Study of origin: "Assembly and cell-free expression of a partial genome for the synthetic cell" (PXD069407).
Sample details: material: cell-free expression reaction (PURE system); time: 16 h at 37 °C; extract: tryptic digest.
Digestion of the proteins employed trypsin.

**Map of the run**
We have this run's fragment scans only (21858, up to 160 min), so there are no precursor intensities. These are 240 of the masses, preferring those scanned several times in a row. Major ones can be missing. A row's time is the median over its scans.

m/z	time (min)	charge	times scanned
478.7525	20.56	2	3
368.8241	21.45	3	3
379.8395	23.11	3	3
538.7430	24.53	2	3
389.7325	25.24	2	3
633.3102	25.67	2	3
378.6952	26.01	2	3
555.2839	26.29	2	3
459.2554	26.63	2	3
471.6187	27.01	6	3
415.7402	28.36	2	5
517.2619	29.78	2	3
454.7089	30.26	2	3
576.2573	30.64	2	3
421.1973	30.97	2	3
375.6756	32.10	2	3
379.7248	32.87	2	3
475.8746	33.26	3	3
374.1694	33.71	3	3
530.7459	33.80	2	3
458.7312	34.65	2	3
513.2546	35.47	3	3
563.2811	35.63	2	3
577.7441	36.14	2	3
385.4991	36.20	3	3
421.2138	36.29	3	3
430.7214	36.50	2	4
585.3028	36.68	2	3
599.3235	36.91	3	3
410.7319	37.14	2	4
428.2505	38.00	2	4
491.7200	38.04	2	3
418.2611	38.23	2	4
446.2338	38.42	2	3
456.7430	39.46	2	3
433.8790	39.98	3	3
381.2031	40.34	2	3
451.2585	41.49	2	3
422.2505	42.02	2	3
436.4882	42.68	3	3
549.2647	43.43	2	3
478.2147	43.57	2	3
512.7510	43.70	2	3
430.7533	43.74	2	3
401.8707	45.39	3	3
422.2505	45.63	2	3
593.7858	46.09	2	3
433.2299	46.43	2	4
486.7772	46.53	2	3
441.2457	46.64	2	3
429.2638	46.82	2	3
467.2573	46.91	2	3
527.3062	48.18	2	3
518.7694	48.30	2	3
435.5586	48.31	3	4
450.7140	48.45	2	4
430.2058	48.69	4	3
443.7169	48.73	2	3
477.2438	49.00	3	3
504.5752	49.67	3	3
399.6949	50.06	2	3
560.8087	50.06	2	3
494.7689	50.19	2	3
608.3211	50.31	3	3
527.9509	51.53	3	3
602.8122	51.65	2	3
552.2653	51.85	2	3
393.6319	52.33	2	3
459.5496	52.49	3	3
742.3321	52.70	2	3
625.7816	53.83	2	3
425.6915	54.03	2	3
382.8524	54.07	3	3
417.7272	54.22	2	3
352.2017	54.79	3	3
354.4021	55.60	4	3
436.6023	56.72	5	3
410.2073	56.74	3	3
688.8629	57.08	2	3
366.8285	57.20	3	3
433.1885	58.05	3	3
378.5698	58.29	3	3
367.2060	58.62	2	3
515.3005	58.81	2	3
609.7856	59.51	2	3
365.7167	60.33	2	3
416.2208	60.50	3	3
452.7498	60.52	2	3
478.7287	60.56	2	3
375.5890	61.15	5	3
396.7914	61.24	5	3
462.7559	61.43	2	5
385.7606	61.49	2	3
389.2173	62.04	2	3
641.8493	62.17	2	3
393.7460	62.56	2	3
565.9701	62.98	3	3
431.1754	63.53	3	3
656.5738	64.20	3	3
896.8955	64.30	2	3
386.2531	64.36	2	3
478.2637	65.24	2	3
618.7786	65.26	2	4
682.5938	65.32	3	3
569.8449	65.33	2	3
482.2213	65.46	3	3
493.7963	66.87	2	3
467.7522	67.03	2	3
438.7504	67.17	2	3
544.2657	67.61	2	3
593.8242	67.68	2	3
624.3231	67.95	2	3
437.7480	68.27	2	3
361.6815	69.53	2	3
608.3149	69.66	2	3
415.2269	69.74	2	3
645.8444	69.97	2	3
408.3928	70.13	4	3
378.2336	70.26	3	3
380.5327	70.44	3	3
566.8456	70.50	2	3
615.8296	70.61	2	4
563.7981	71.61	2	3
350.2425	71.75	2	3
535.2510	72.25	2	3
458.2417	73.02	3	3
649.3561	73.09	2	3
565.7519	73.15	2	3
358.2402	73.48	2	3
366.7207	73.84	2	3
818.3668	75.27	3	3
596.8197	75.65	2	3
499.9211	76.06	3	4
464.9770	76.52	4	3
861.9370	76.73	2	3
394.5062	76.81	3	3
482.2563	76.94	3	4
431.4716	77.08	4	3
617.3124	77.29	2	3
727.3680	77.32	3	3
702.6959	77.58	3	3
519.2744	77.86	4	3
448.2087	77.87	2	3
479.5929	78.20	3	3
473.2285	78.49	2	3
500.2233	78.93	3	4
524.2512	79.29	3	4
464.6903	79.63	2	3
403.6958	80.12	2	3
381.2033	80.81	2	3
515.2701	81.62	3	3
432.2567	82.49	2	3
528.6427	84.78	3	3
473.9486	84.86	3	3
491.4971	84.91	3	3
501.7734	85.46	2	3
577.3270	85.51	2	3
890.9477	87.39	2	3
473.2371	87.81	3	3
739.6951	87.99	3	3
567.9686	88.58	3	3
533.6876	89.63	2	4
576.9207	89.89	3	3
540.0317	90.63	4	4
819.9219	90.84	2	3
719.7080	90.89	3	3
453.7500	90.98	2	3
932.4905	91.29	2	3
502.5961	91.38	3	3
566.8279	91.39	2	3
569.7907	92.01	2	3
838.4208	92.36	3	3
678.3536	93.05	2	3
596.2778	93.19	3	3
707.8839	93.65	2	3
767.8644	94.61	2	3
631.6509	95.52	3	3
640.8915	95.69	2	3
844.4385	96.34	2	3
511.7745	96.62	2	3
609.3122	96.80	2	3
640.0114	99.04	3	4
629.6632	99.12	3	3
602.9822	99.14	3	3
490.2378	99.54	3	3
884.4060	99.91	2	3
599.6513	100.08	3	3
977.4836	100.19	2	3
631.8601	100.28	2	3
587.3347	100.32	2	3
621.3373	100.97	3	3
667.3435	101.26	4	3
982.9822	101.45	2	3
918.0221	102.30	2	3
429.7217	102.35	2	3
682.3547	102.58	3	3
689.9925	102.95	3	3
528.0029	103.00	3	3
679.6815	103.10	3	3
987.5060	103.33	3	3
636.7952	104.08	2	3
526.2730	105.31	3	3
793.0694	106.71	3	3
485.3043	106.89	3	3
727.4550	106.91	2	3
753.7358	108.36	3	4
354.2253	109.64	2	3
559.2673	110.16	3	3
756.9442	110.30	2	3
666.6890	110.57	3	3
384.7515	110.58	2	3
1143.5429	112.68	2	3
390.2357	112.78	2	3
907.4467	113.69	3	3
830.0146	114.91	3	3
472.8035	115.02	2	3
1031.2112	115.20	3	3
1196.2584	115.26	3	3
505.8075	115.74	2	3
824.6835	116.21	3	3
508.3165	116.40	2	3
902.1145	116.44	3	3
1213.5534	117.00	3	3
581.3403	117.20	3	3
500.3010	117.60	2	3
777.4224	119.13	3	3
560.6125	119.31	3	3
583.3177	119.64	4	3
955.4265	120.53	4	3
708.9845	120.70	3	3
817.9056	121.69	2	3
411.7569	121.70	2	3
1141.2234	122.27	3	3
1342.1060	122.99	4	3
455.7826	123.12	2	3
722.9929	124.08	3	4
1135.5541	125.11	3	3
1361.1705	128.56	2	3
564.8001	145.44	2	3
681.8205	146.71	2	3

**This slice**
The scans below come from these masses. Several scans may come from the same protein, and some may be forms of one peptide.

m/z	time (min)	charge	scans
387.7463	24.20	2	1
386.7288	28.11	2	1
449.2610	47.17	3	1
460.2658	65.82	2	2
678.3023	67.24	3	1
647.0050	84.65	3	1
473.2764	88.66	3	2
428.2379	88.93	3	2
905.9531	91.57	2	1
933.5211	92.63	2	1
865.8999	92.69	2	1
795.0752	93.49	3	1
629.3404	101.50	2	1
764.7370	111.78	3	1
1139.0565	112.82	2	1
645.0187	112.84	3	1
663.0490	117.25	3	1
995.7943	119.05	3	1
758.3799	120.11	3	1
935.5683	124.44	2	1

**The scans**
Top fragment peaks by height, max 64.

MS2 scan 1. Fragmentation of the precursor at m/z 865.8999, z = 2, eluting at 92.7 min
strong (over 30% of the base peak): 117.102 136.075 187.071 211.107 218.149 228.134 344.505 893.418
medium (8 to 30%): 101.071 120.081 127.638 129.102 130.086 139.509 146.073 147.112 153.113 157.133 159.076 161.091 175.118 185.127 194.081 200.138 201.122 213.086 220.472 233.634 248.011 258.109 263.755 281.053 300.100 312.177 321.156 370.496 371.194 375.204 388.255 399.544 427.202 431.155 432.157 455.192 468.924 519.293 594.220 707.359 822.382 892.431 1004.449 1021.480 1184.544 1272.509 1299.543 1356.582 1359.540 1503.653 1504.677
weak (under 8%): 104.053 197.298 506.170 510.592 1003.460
Matched peaks:
147.112,y(1)
218.149,y(2)
388.255,y(4)
519.293,y(5)
707.359,y(7)
822.382,y(8)
893.418,y(9)
1021.480,y(10)
1184.544,y(11)
1356.582,y(13)
1503.653,y(14)
228.134,b(2)
375.204,b(3)
129.102,y(1)-H2O
130.086,y(1)-NH3
201.122,y(2)-NH3
1004.449,y(10)-NH3
211.107,b(2)-NH3
200.138,a(2)
159.076,internal-AN(deam)-CO
187.071,internal-AN(deam)
101.071,imm(Q)
104.053,imm(M)
120.081,imm(F)
136.075,imm(Y)
Peptide: VQFGDYQAN(deam)GMMAVAK
Certainty: 99%
Also possible: -

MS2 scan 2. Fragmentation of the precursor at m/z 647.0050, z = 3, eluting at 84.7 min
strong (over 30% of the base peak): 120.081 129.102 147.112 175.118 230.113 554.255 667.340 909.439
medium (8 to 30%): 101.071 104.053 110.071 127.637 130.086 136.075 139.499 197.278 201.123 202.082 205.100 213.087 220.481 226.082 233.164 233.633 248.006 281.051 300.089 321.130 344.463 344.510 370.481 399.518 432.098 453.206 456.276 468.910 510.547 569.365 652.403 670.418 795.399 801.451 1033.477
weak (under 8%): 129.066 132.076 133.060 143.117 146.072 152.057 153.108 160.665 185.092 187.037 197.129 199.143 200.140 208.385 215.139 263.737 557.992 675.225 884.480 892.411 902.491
Matched peaks:
175.118,y(1)
453.206,y(3)
554.255,y(4)
667.340,y(5)
795.399,y(6)
909.439,y(7)
456.276,b(4)
569.365,b(5)
670.418,b(6)
801.451,b(7)
902.491,b(8)
892.411,y(7)-NH3
652.403,b(6)-H2O
884.480,b(8)-H2O
101.071,imm(Q)
104.053,imm(M)
136.075,imm(Y)
Peptide: KLVDITMTQNQITYDR
Certainty: 99%
Also possible: -

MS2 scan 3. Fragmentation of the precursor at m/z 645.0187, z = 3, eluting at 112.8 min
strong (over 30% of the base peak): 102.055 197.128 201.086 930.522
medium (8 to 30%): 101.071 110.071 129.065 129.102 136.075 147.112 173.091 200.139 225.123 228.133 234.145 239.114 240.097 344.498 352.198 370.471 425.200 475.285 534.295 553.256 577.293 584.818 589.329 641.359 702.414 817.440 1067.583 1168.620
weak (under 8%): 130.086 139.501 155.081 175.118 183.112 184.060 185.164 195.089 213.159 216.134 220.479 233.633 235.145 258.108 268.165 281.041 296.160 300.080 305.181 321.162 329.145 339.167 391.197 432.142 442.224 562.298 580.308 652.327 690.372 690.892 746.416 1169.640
Matched peaks:
147.112,y(1)
234.145,y(2)
305.181,y(3)
475.285,y(5)
589.329,y(6)
702.414,y(7)
817.440,y(8)
930.522,y(9)
1067.583,y(10)
534.295,y(10)^2+
1168.620,y(11)
584.818,y(11)^2+
641.359,y(12)^2+
690.892,y(13)^2+
225.123,b(2)
296.160,b(3)
425.200,b(4)
553.256,b(5)
652.327,b(6)
129.102,y(1)-H2O
130.086,y(1)-NH3
216.134,y(2)-H2O
746.416,y(14)-NH3^2+
197.128,a(2)
268.165,a(3)
173.091,internal-AE-CO
185.164,internal-VL-CO
200.139,internal-QV-CO
201.086,internal-AE
213.159,internal-VL
228.133,internal-QV
239.114,internal-TH
240.097,internal-EQ-H2O
258.108,internal-EQ
329.145,internal-AEQ
352.198,internal-LTH
101.071,imm(Q)
102.055,imm(E)
110.071,imm(H)
Peptide: (pyro)-QLAEQVLTHLDLNGIASK
Certainty: 99%
Also possible: -

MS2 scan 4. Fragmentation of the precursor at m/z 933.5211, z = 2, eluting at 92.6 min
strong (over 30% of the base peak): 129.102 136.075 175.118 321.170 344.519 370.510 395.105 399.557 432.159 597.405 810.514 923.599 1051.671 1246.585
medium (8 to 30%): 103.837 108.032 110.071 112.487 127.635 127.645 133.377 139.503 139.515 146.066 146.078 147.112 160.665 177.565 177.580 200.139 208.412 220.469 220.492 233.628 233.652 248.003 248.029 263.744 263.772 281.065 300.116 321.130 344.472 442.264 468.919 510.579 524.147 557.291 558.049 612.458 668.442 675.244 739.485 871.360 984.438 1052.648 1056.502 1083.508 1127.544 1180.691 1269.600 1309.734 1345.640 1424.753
Matched peaks:
175.118,y(1)
597.405,y(5)
668.442,y(6)
739.485,y(7)
810.514,y(8)
923.599,y(9)
1051.671,y(10)
1180.691,y(11)
1309.734,y(12)
1424.753,y(13)
200.139,b(2)
442.264,b(4)
557.291,b(5)
1056.502,b(9)
1127.544,b(10)
1269.600,b(12)
Peptide: KAEIDEEQLAAAPVIIR
Certainty: 99%
Also possible: -

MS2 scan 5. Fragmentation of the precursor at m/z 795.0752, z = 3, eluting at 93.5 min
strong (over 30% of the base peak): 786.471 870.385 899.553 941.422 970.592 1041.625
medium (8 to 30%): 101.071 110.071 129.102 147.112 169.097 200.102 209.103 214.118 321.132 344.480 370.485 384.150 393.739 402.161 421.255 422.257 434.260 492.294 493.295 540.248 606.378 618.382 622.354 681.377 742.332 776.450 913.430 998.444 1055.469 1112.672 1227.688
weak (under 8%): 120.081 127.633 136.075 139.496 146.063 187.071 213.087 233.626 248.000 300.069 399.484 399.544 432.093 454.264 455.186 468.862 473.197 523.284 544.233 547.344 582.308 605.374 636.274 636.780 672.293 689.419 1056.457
Matched peaks:
147.112,y(1)
434.260,y(4)
547.344,y(5)
618.382,y(6)
689.419,y(7)
786.471,y(8)
393.739,y(8)^2+
899.553,y(9)
970.592,y(10)
1041.625,y(11)
1112.672,y(12)
1227.688,y(13)
540.248,b(6)
742.332,b(8)
870.385,b(9)
941.422,b(10)
998.444,b(11)
1055.469,b(12)
636.274,b(14)^2+
129.102,y(1)-H2O
913.430,a(10)
169.097,internal-PA
187.071,internal-DA
200.102,internal-AQ
213.087,internal-PD
214.118,internal-AAA
454.264,internal-PAALT
101.071,imm(Q)
636.780,b(14)^2+ iso1
Peptide: GGGRPDMAQAGGTDAAALPAALTSVK
Certainty: 75%
Also possible: -

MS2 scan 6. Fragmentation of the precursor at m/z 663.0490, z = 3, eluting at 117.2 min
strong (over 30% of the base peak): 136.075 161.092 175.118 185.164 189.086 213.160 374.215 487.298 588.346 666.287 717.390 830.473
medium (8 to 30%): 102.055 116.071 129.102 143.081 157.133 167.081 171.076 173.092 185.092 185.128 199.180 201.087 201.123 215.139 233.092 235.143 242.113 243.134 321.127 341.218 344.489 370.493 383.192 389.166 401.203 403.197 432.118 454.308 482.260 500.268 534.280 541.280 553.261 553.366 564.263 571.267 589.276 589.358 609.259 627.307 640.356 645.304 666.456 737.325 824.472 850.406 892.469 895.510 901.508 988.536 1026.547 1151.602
Matched peaks:
609.259,y(6)
666.287,y(7)
737.325,y(8)
850.406,y(9)
213.160,b(2)
454.308,b(5)
553.366,b(6)
666.456,b(7)
129.102,y(1)-H2O
201.123,y(2)-NH3
185.164,a(2)
Peptide: LVLGAVILGSTLLAGCSSNAK
Certainty: 90%
Also possible: -

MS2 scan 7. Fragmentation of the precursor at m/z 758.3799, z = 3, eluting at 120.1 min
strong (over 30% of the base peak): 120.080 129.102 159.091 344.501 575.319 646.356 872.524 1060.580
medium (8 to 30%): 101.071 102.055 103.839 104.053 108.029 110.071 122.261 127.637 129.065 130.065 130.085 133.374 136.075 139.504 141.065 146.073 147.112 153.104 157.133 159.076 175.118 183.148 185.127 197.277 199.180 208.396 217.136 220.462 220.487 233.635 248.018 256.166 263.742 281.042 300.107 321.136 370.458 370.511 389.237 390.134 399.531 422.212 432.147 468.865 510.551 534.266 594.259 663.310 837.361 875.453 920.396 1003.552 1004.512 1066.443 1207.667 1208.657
Matched peaks:
147.112,y(1)
389.237,y(3)
575.319,y(4)
646.356,y(5)
872.524,y(7)
1003.552,y(8)
1060.580,y(9)
422.212,b(4)
594.259,b(6)
837.361,b(8)
129.102,y(1)-H2O
130.085,y(1)-NH3
130.065,y(2)-NH3^2+
920.396,b(9)-H2O
101.071,imm(Q)
102.055,imm(E)
104.053,imm(M)
110.071,imm(H)
120.080,imm(F)
159.091,imm(W)
Peptide: ANHVGDWGTQFGMLIAWLEK
Certainty: 99%
Also possible: -

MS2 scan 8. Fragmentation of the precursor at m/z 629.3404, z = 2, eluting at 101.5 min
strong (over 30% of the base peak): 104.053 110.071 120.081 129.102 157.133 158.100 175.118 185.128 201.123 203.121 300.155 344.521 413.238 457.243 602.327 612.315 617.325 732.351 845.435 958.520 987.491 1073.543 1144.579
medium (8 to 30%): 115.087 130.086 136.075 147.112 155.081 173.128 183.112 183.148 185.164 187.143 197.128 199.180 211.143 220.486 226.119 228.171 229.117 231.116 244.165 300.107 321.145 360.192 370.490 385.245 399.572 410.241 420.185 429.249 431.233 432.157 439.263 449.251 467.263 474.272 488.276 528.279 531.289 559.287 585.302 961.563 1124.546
Matched peaks:
175.118,y(1)
488.276,y(4)
617.325,y(5)
732.351,y(6)
845.435,y(7)
958.520,y(8)
1073.543,y(9)
1144.579,y(10)
185.128,b(2)
300.155,b(3)
413.238,b(4)
157.133,a(2)
385.245,a(4)
Peptide: LADLLDEALER
Certainty: 99%
Also possible: -

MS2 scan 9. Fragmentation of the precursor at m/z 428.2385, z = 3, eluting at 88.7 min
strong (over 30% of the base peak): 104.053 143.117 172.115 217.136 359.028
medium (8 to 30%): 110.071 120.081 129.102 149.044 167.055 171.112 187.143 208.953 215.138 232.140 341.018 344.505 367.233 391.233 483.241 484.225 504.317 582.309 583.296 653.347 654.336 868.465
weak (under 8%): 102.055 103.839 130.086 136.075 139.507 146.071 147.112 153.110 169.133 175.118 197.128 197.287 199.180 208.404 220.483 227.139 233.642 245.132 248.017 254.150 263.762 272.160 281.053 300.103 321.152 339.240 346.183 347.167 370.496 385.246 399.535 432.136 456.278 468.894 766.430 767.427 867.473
Matched peaks: none
Peptide: unassigned

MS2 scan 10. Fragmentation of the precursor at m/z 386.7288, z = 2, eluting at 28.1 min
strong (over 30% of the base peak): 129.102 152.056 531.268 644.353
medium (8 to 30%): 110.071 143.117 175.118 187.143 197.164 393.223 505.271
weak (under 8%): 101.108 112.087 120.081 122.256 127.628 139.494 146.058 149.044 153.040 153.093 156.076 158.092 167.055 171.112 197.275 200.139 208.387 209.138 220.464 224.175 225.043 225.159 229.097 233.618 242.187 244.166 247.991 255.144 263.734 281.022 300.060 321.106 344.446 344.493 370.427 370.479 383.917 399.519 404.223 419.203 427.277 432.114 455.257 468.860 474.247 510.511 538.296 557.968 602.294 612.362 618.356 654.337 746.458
Matched peaks:
175.118,y(1)
474.247,y(4)
531.268,y(5)
644.353,y(6)
242.187,b(2)
158.092,y(1)-NH3
255.144,y(2)-NH3
224.175,b(2)-H2O
225.159,b(2)-NH3
101.108,a(1)
112.087,imm(R-NH3)
Peptide: KLGMAPR
Certainty: 99%
Also possible: -

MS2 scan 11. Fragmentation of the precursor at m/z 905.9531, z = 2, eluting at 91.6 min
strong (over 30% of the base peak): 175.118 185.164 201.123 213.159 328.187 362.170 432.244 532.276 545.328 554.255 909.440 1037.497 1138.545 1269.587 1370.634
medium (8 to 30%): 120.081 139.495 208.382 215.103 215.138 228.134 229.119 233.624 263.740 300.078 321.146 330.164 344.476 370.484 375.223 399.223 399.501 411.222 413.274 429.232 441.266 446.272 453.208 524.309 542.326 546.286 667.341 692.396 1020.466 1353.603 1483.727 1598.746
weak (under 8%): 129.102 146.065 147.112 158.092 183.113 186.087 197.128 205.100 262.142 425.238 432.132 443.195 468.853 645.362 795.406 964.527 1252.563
Against scan 2, this peptide measures about 128.10 Da lighter. Recurring here: that scan's y(1), y(3), y(4), y(5) and y(7). Shifted by that mass: scan 2's b(5) to 441.266 (b(4) here).
Matched peaks:
175.118,y(1)
453.208,y(3)
554.255,y(4)
667.341,y(5)
909.440,y(7)
1037.497,y(8)
1138.545,y(9)
1269.587,y(10)
1370.634,y(11)
1483.727,y(12)
1598.746,y(13)
213.159,b(2)
328.187,b(3)
441.266,b(4)
158.092,y(1)-NH3
1020.466,y(8)-NH3
1252.563,y(10)-NH3
1353.603,y(11)-NH3
524.309,b(5)-H2O
185.164,a(2)
413.274,a(4)
197.128,internal-IT-H2O
201.123,internal-DI-CO
215.103,internal-VD
215.138,internal-IT
229.119,internal-DI
330.164,internal-DIT
429.232,internal-VDIT
Peptide: LVDITMTQNQITYDR
Certainty: 99%
Also possible: -

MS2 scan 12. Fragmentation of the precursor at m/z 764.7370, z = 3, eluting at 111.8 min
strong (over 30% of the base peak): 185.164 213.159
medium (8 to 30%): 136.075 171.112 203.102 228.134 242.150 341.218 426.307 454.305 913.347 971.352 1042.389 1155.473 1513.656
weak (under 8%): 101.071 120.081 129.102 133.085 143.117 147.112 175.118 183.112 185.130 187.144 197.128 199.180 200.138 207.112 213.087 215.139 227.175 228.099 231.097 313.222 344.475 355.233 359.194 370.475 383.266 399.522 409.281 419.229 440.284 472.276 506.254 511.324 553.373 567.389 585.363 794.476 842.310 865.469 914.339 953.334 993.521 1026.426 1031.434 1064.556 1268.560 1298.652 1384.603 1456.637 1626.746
Compared with scan 6, the neutral mass is about 305.06 Da heavier. Recurring here: scan 6's b(2), b(5) and b(6). Shifted by that mass: scan 6's y(6) to 914.339, y(7) to 971.352, y(8) to 1042.389, y(9) to 1155.473.
Matched peaks:
147.112,y(1)
419.229,y(4)
506.254,y(5)
914.339,y(6)
971.352,y(7)
1042.389,y(8)
1155.473,y(9)
1268.560,y(10)
1456.637,y(12)
1513.656,y(13)
1626.746,y(14)
213.159,b(2)
383.266,b(4)
454.305,b(5)
553.373,b(6)
129.102,y(1)-H2O
200.138,y(2)-H2O
953.334,y(7)-H2O
185.164,a(2)
426.307,a(5)
143.117,internal-LG-CO
171.112,internal-LG
185.130,internal-LA
187.144,internal-TL-CO
197.128,internal-TL-H2O
199.180,internal-IL-CO
215.139,internal-TL
227.175,internal-IL
228.134,internal-GAV
242.150,internal-LGA
341.218,internal-VLGA
355.233,internal-LLAG
359.194,internal-LGST
Peptide: LVLGAVILGSTLLAGC(gsh)SSNAK
Certainty: 90%
Also possible: -

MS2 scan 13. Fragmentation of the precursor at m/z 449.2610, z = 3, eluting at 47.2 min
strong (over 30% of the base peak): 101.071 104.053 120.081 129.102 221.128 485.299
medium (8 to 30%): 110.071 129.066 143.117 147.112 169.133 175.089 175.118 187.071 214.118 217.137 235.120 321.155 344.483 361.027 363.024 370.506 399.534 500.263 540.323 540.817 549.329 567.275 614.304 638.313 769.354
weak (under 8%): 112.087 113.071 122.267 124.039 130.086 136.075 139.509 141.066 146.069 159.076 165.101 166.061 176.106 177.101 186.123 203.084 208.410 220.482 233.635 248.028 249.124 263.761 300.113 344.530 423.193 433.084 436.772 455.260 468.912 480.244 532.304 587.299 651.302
Matched peaks:
175.118,y(1)
436.772,y(7)^2+
485.299,y(8)^2+
549.329,y(9)^2+
249.124,b(2)
540.323,y(9)-H2O^2+
540.817,y(9)-NH3^2+
221.128,a(2)
101.071,imm(Q)
112.087,imm(R-NH3)
120.081,imm(F)
Peptide: TFQPSVLKRNR
Certainty: 90%
Also possible: -

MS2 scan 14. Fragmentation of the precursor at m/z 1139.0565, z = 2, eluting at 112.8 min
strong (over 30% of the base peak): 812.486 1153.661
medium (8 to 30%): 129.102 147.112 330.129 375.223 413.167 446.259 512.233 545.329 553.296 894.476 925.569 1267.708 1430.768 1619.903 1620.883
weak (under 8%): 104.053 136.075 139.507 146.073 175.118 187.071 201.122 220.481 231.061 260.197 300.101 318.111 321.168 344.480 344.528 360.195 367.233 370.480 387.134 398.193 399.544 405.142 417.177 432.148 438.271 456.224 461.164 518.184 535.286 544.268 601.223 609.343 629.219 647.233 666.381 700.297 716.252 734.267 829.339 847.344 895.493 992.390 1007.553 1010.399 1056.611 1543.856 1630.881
Matched peaks:
147.112,y(1)
260.197,y(2)
375.223,y(3)
446.259,y(4)
545.329,y(5)
812.486,y(8)
925.569,y(9)
1056.611,y(10)
1153.661,y(11)
1267.708,y(12)
1430.768,y(13)
1543.856,y(14)
1630.881,y(15)
231.061,b(2)
330.129,b(3)
461.164,b(4)
518.184,b(5)
647.233,b(6)
734.267,b(7)
847.344,b(8)
129.102,y(1)-H2O
629.219,b(6)-H2O
716.252,b(7)-H2O
829.339,b(8)-H2O
992.390,b(9)-H2O
187.071,internal-GE
201.122,internal-SL
300.101,internal-MGE-H2O
318.111,internal-MGE
367.233,internal-PGIV
405.142,internal-MGES
417.177,internal-VMGE
438.271,internal-PGIVA
456.224,internal-NPML
553.296,internal-PGIVAD
609.343,internal-PMLPGI
104.053,imm(M)
136.075,imm(Y)
Peptide: DDVMGESLYNPMLPGIVADLK
Certainty: 99%
Also possible: -

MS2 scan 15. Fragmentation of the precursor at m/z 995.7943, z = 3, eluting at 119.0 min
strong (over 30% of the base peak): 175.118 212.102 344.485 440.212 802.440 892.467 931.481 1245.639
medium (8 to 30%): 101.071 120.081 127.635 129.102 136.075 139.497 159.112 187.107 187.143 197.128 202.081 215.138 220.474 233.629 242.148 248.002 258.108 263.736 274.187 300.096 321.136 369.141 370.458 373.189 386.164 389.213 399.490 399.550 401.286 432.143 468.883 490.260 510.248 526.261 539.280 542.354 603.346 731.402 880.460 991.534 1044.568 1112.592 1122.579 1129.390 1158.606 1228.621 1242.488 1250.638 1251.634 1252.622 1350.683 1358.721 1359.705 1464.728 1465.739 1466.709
Matched peaks:
175.118,y(1)
274.187,y(2)
389.213,y(3)
490.260,y(4)
603.346,y(5)
731.402,y(6)
802.440,y(7)
931.481,y(8)
1044.568,y(9)
1158.606,y(10)
1245.639,y(11)
1358.721,y(12)
1242.488,b(8)
1228.621,y(11)-NH3
373.189,internal-LQM
386.164,internal-QEQ
101.071,imm(Q)
136.075,imm(Y)
Peptide: YC(gsh)GQLQMIQEQISNLEAQITDVR
Certainty: 85%
Also possible: -

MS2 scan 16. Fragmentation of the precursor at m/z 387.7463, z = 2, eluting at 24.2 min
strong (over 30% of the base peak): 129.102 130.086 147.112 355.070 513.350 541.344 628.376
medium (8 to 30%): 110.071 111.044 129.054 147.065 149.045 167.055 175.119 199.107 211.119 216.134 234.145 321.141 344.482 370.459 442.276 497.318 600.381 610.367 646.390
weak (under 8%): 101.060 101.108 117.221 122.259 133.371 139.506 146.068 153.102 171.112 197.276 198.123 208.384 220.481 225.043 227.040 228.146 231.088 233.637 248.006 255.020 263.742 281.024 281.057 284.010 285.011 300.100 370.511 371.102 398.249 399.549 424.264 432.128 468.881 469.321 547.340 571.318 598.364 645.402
Matched peaks:
147.112,y(1)
234.145,y(2)
547.340,y(5)
228.146,b(2)
442.276,b(4)
541.344,b(5)
628.376,b(6)
129.102,y(1)-H2O
130.086,y(1)-NH3
216.134,y(2)-H2O
211.119,b(2)-NH3
424.264,b(4)-H2O
610.367,b(6)-H2O
513.350,a(5)
600.381,a(6)
101.108,imm(K)
Peptide: ARLTVSK
Certainty: 98%
Also possible: -

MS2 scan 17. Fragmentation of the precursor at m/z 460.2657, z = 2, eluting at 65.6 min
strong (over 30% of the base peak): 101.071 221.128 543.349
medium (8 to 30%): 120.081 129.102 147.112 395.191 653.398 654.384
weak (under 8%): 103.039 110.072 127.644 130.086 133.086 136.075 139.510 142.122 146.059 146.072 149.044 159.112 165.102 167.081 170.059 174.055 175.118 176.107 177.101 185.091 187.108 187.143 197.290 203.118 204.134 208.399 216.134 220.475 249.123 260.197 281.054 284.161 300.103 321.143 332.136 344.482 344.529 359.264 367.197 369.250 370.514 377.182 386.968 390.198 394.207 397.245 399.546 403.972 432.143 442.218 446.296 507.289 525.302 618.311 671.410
Matched peaks:
147.112,y(1)
260.197,y(2)
359.264,y(3)
446.296,y(4)
543.349,y(5)
671.410,y(6)
249.123,b(2)
377.182,b(3)
129.102,y(1)-H2O
130.086,y(1)-NH3
653.398,y(6)-H2O
654.384,y(6)-NH3
221.128,a(2)
159.112,internal-SV-CO
167.081,internal-PS-H2O
185.091,internal-PS
187.108,internal-SV
284.161,internal-PSV
397.245,internal-PSVL
101.071,imm(Q)
120.081,imm(F)
Peptide: TFQPSVLK
Certainty: 99%
Also possible: -

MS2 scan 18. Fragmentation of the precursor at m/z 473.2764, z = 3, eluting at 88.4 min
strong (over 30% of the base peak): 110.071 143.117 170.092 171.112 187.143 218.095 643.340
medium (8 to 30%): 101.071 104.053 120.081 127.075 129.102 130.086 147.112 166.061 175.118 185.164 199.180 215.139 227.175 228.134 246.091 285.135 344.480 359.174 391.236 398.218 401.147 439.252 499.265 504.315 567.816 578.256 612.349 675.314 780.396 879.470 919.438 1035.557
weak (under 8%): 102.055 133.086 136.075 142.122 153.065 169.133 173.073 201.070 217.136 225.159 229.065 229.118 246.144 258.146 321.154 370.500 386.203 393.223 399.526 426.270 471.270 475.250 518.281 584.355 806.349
Matched peaks:
175.118,y(1)
643.340,y(5)
780.396,y(6)
879.470,y(7)
1035.557,y(9)
518.281,y(9)^2+
567.816,y(10)^2+
171.112,b(2)
143.117,a(2)
393.223,internal-GVVH
102.055,imm(E)
110.071,imm(H)
Peptide: IGLVGVVHPELER
Certainty: 75%
Also possible: -

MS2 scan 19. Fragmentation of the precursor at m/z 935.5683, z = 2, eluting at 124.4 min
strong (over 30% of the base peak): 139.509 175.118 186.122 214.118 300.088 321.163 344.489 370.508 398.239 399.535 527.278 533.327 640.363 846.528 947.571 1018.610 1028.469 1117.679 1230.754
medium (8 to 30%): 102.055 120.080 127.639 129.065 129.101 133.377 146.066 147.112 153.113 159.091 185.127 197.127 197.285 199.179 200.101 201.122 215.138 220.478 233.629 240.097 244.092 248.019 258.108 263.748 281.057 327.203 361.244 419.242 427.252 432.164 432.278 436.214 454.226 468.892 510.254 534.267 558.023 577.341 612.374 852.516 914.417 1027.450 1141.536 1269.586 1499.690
Matched peaks:
147.112,y(1)
361.244,y(3)
432.278,y(4)
533.327,y(5)
846.528,y(8)
947.571,y(9)
1018.610,y(10)
1117.679,y(11)
1230.754,y(12)
214.118,b(2)
327.203,b(3)
398.239,b(4)
527.278,b(5)
640.363,b(6)
852.516,b(8)
129.101,y(1)-H2O
510.254,b(5)-NH3
186.122,a(2)
185.127,internal-LA
197.127,internal-LT-H2O
201.122,internal-SL
215.138,internal-LT
427.252,internal-LAEL
102.055,imm(E)
Peptide: NVLAELLVATSLLTATLK
Certainty: 99%
Also possible: -

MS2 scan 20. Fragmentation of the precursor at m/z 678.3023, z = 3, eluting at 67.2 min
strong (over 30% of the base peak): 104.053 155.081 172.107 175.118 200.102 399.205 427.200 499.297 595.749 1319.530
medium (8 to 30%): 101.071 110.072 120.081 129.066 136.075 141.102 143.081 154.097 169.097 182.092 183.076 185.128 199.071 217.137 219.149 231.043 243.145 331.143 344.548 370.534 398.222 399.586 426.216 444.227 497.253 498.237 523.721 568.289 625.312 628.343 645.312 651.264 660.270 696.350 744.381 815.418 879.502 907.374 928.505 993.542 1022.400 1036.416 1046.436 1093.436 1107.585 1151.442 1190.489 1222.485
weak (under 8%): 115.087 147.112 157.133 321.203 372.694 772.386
Matched peaks:
175.118,y(1)
499.297,y(4)
628.343,y(5)
1036.416,y(6)
1151.442,y(7)
1222.485,y(8)
1319.530,y(9)
660.270,y(9)^2+
200.102,b(2)
331.143,b(3)
444.227,b(4)
651.264,y(9)-H2O^2+
182.092,b(2)-H2O
183.076,b(2)-NH3
426.216,b(4)-H2O
427.200,b(4)-NH3
497.253,b(5)-H2O
498.237,b(5)-NH3
568.289,b(6)-H2O
625.312,b(7)-H2O
696.350,b(8)-H2O
101.071,a(1)
172.107,a(2)
115.087,internal-AA-CO
129.066,internal-AG
141.102,internal-AP-CO
143.081,internal-AA
157.133,internal-IA-CO
169.097,internal-AP
185.128,internal-IA
104.053,imm(M)
Peptide: QAMIAAGAPADC(gsh)EPQVR
Certainty: 90%
Also possible: -

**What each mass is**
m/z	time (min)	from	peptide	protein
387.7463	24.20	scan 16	ARLTVSK	rpmH
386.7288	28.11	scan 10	KLGMAPR	argS
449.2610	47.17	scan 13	TFQPSVLKRNR	rpmH
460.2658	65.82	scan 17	TFQPSVLK	rpmH
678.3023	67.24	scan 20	QAMIAAGAPADC(gsh)EPQVR	argS
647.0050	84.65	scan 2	KLVDITMTQNQITYDR	argS
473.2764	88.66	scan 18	IGLVGVVHPELER (uncertain)	-
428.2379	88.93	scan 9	unlabelled	-
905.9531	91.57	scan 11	LVDITMTQNQITYDR	argS
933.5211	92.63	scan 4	KAEIDEEQLAAAPVIIR	argS
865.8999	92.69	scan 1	VQFGDYQAN(deam)GMMAVAK	argS
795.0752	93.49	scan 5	GGGRPDMAQAGGTDAAALPAALTSVK (uncertain)	-
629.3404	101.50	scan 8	LADLLDEALER	argS
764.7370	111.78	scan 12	LVLGAVILGSTLLAGC(gsh)SSNAK	lpp
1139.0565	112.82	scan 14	DDVMGESLYNPMLPGIVADLK	argS
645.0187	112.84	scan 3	(pyro)-QLAEQVLTHLDLNGIASK	argS
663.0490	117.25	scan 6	LVLGAVILGSTLLAGCSSNAK	lpp
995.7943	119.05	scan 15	YC(gsh)GQLQMIQEQISNLEAQITDVR	KRT9 of Homo sapiens (or a close relative), a contaminant
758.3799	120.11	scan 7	ANHVGDWGTQFGMLIAWLEK	argS
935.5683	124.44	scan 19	NVLAELLVATSLLTATLK	hslO

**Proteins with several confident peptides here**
- Scans 1, 2, 3, 4, 7, 8, 10, 11, 14 and 20: 10 peptides of Arginine--tRNA ligase (argS, P11875, Escherichia coli). These scans cover residues 13-29, 34-74, 156-175, 230-245, 253-273, 390-400 and 473-489 of its 577 residues.
- Scans 13, 16 and 17: 3 peptides of Large ribosomal subunit protein bL34 (rpmH, P0A7P7, Escherichia coli). These scans cover residues 4-14 and 40-46 of its 46 residues.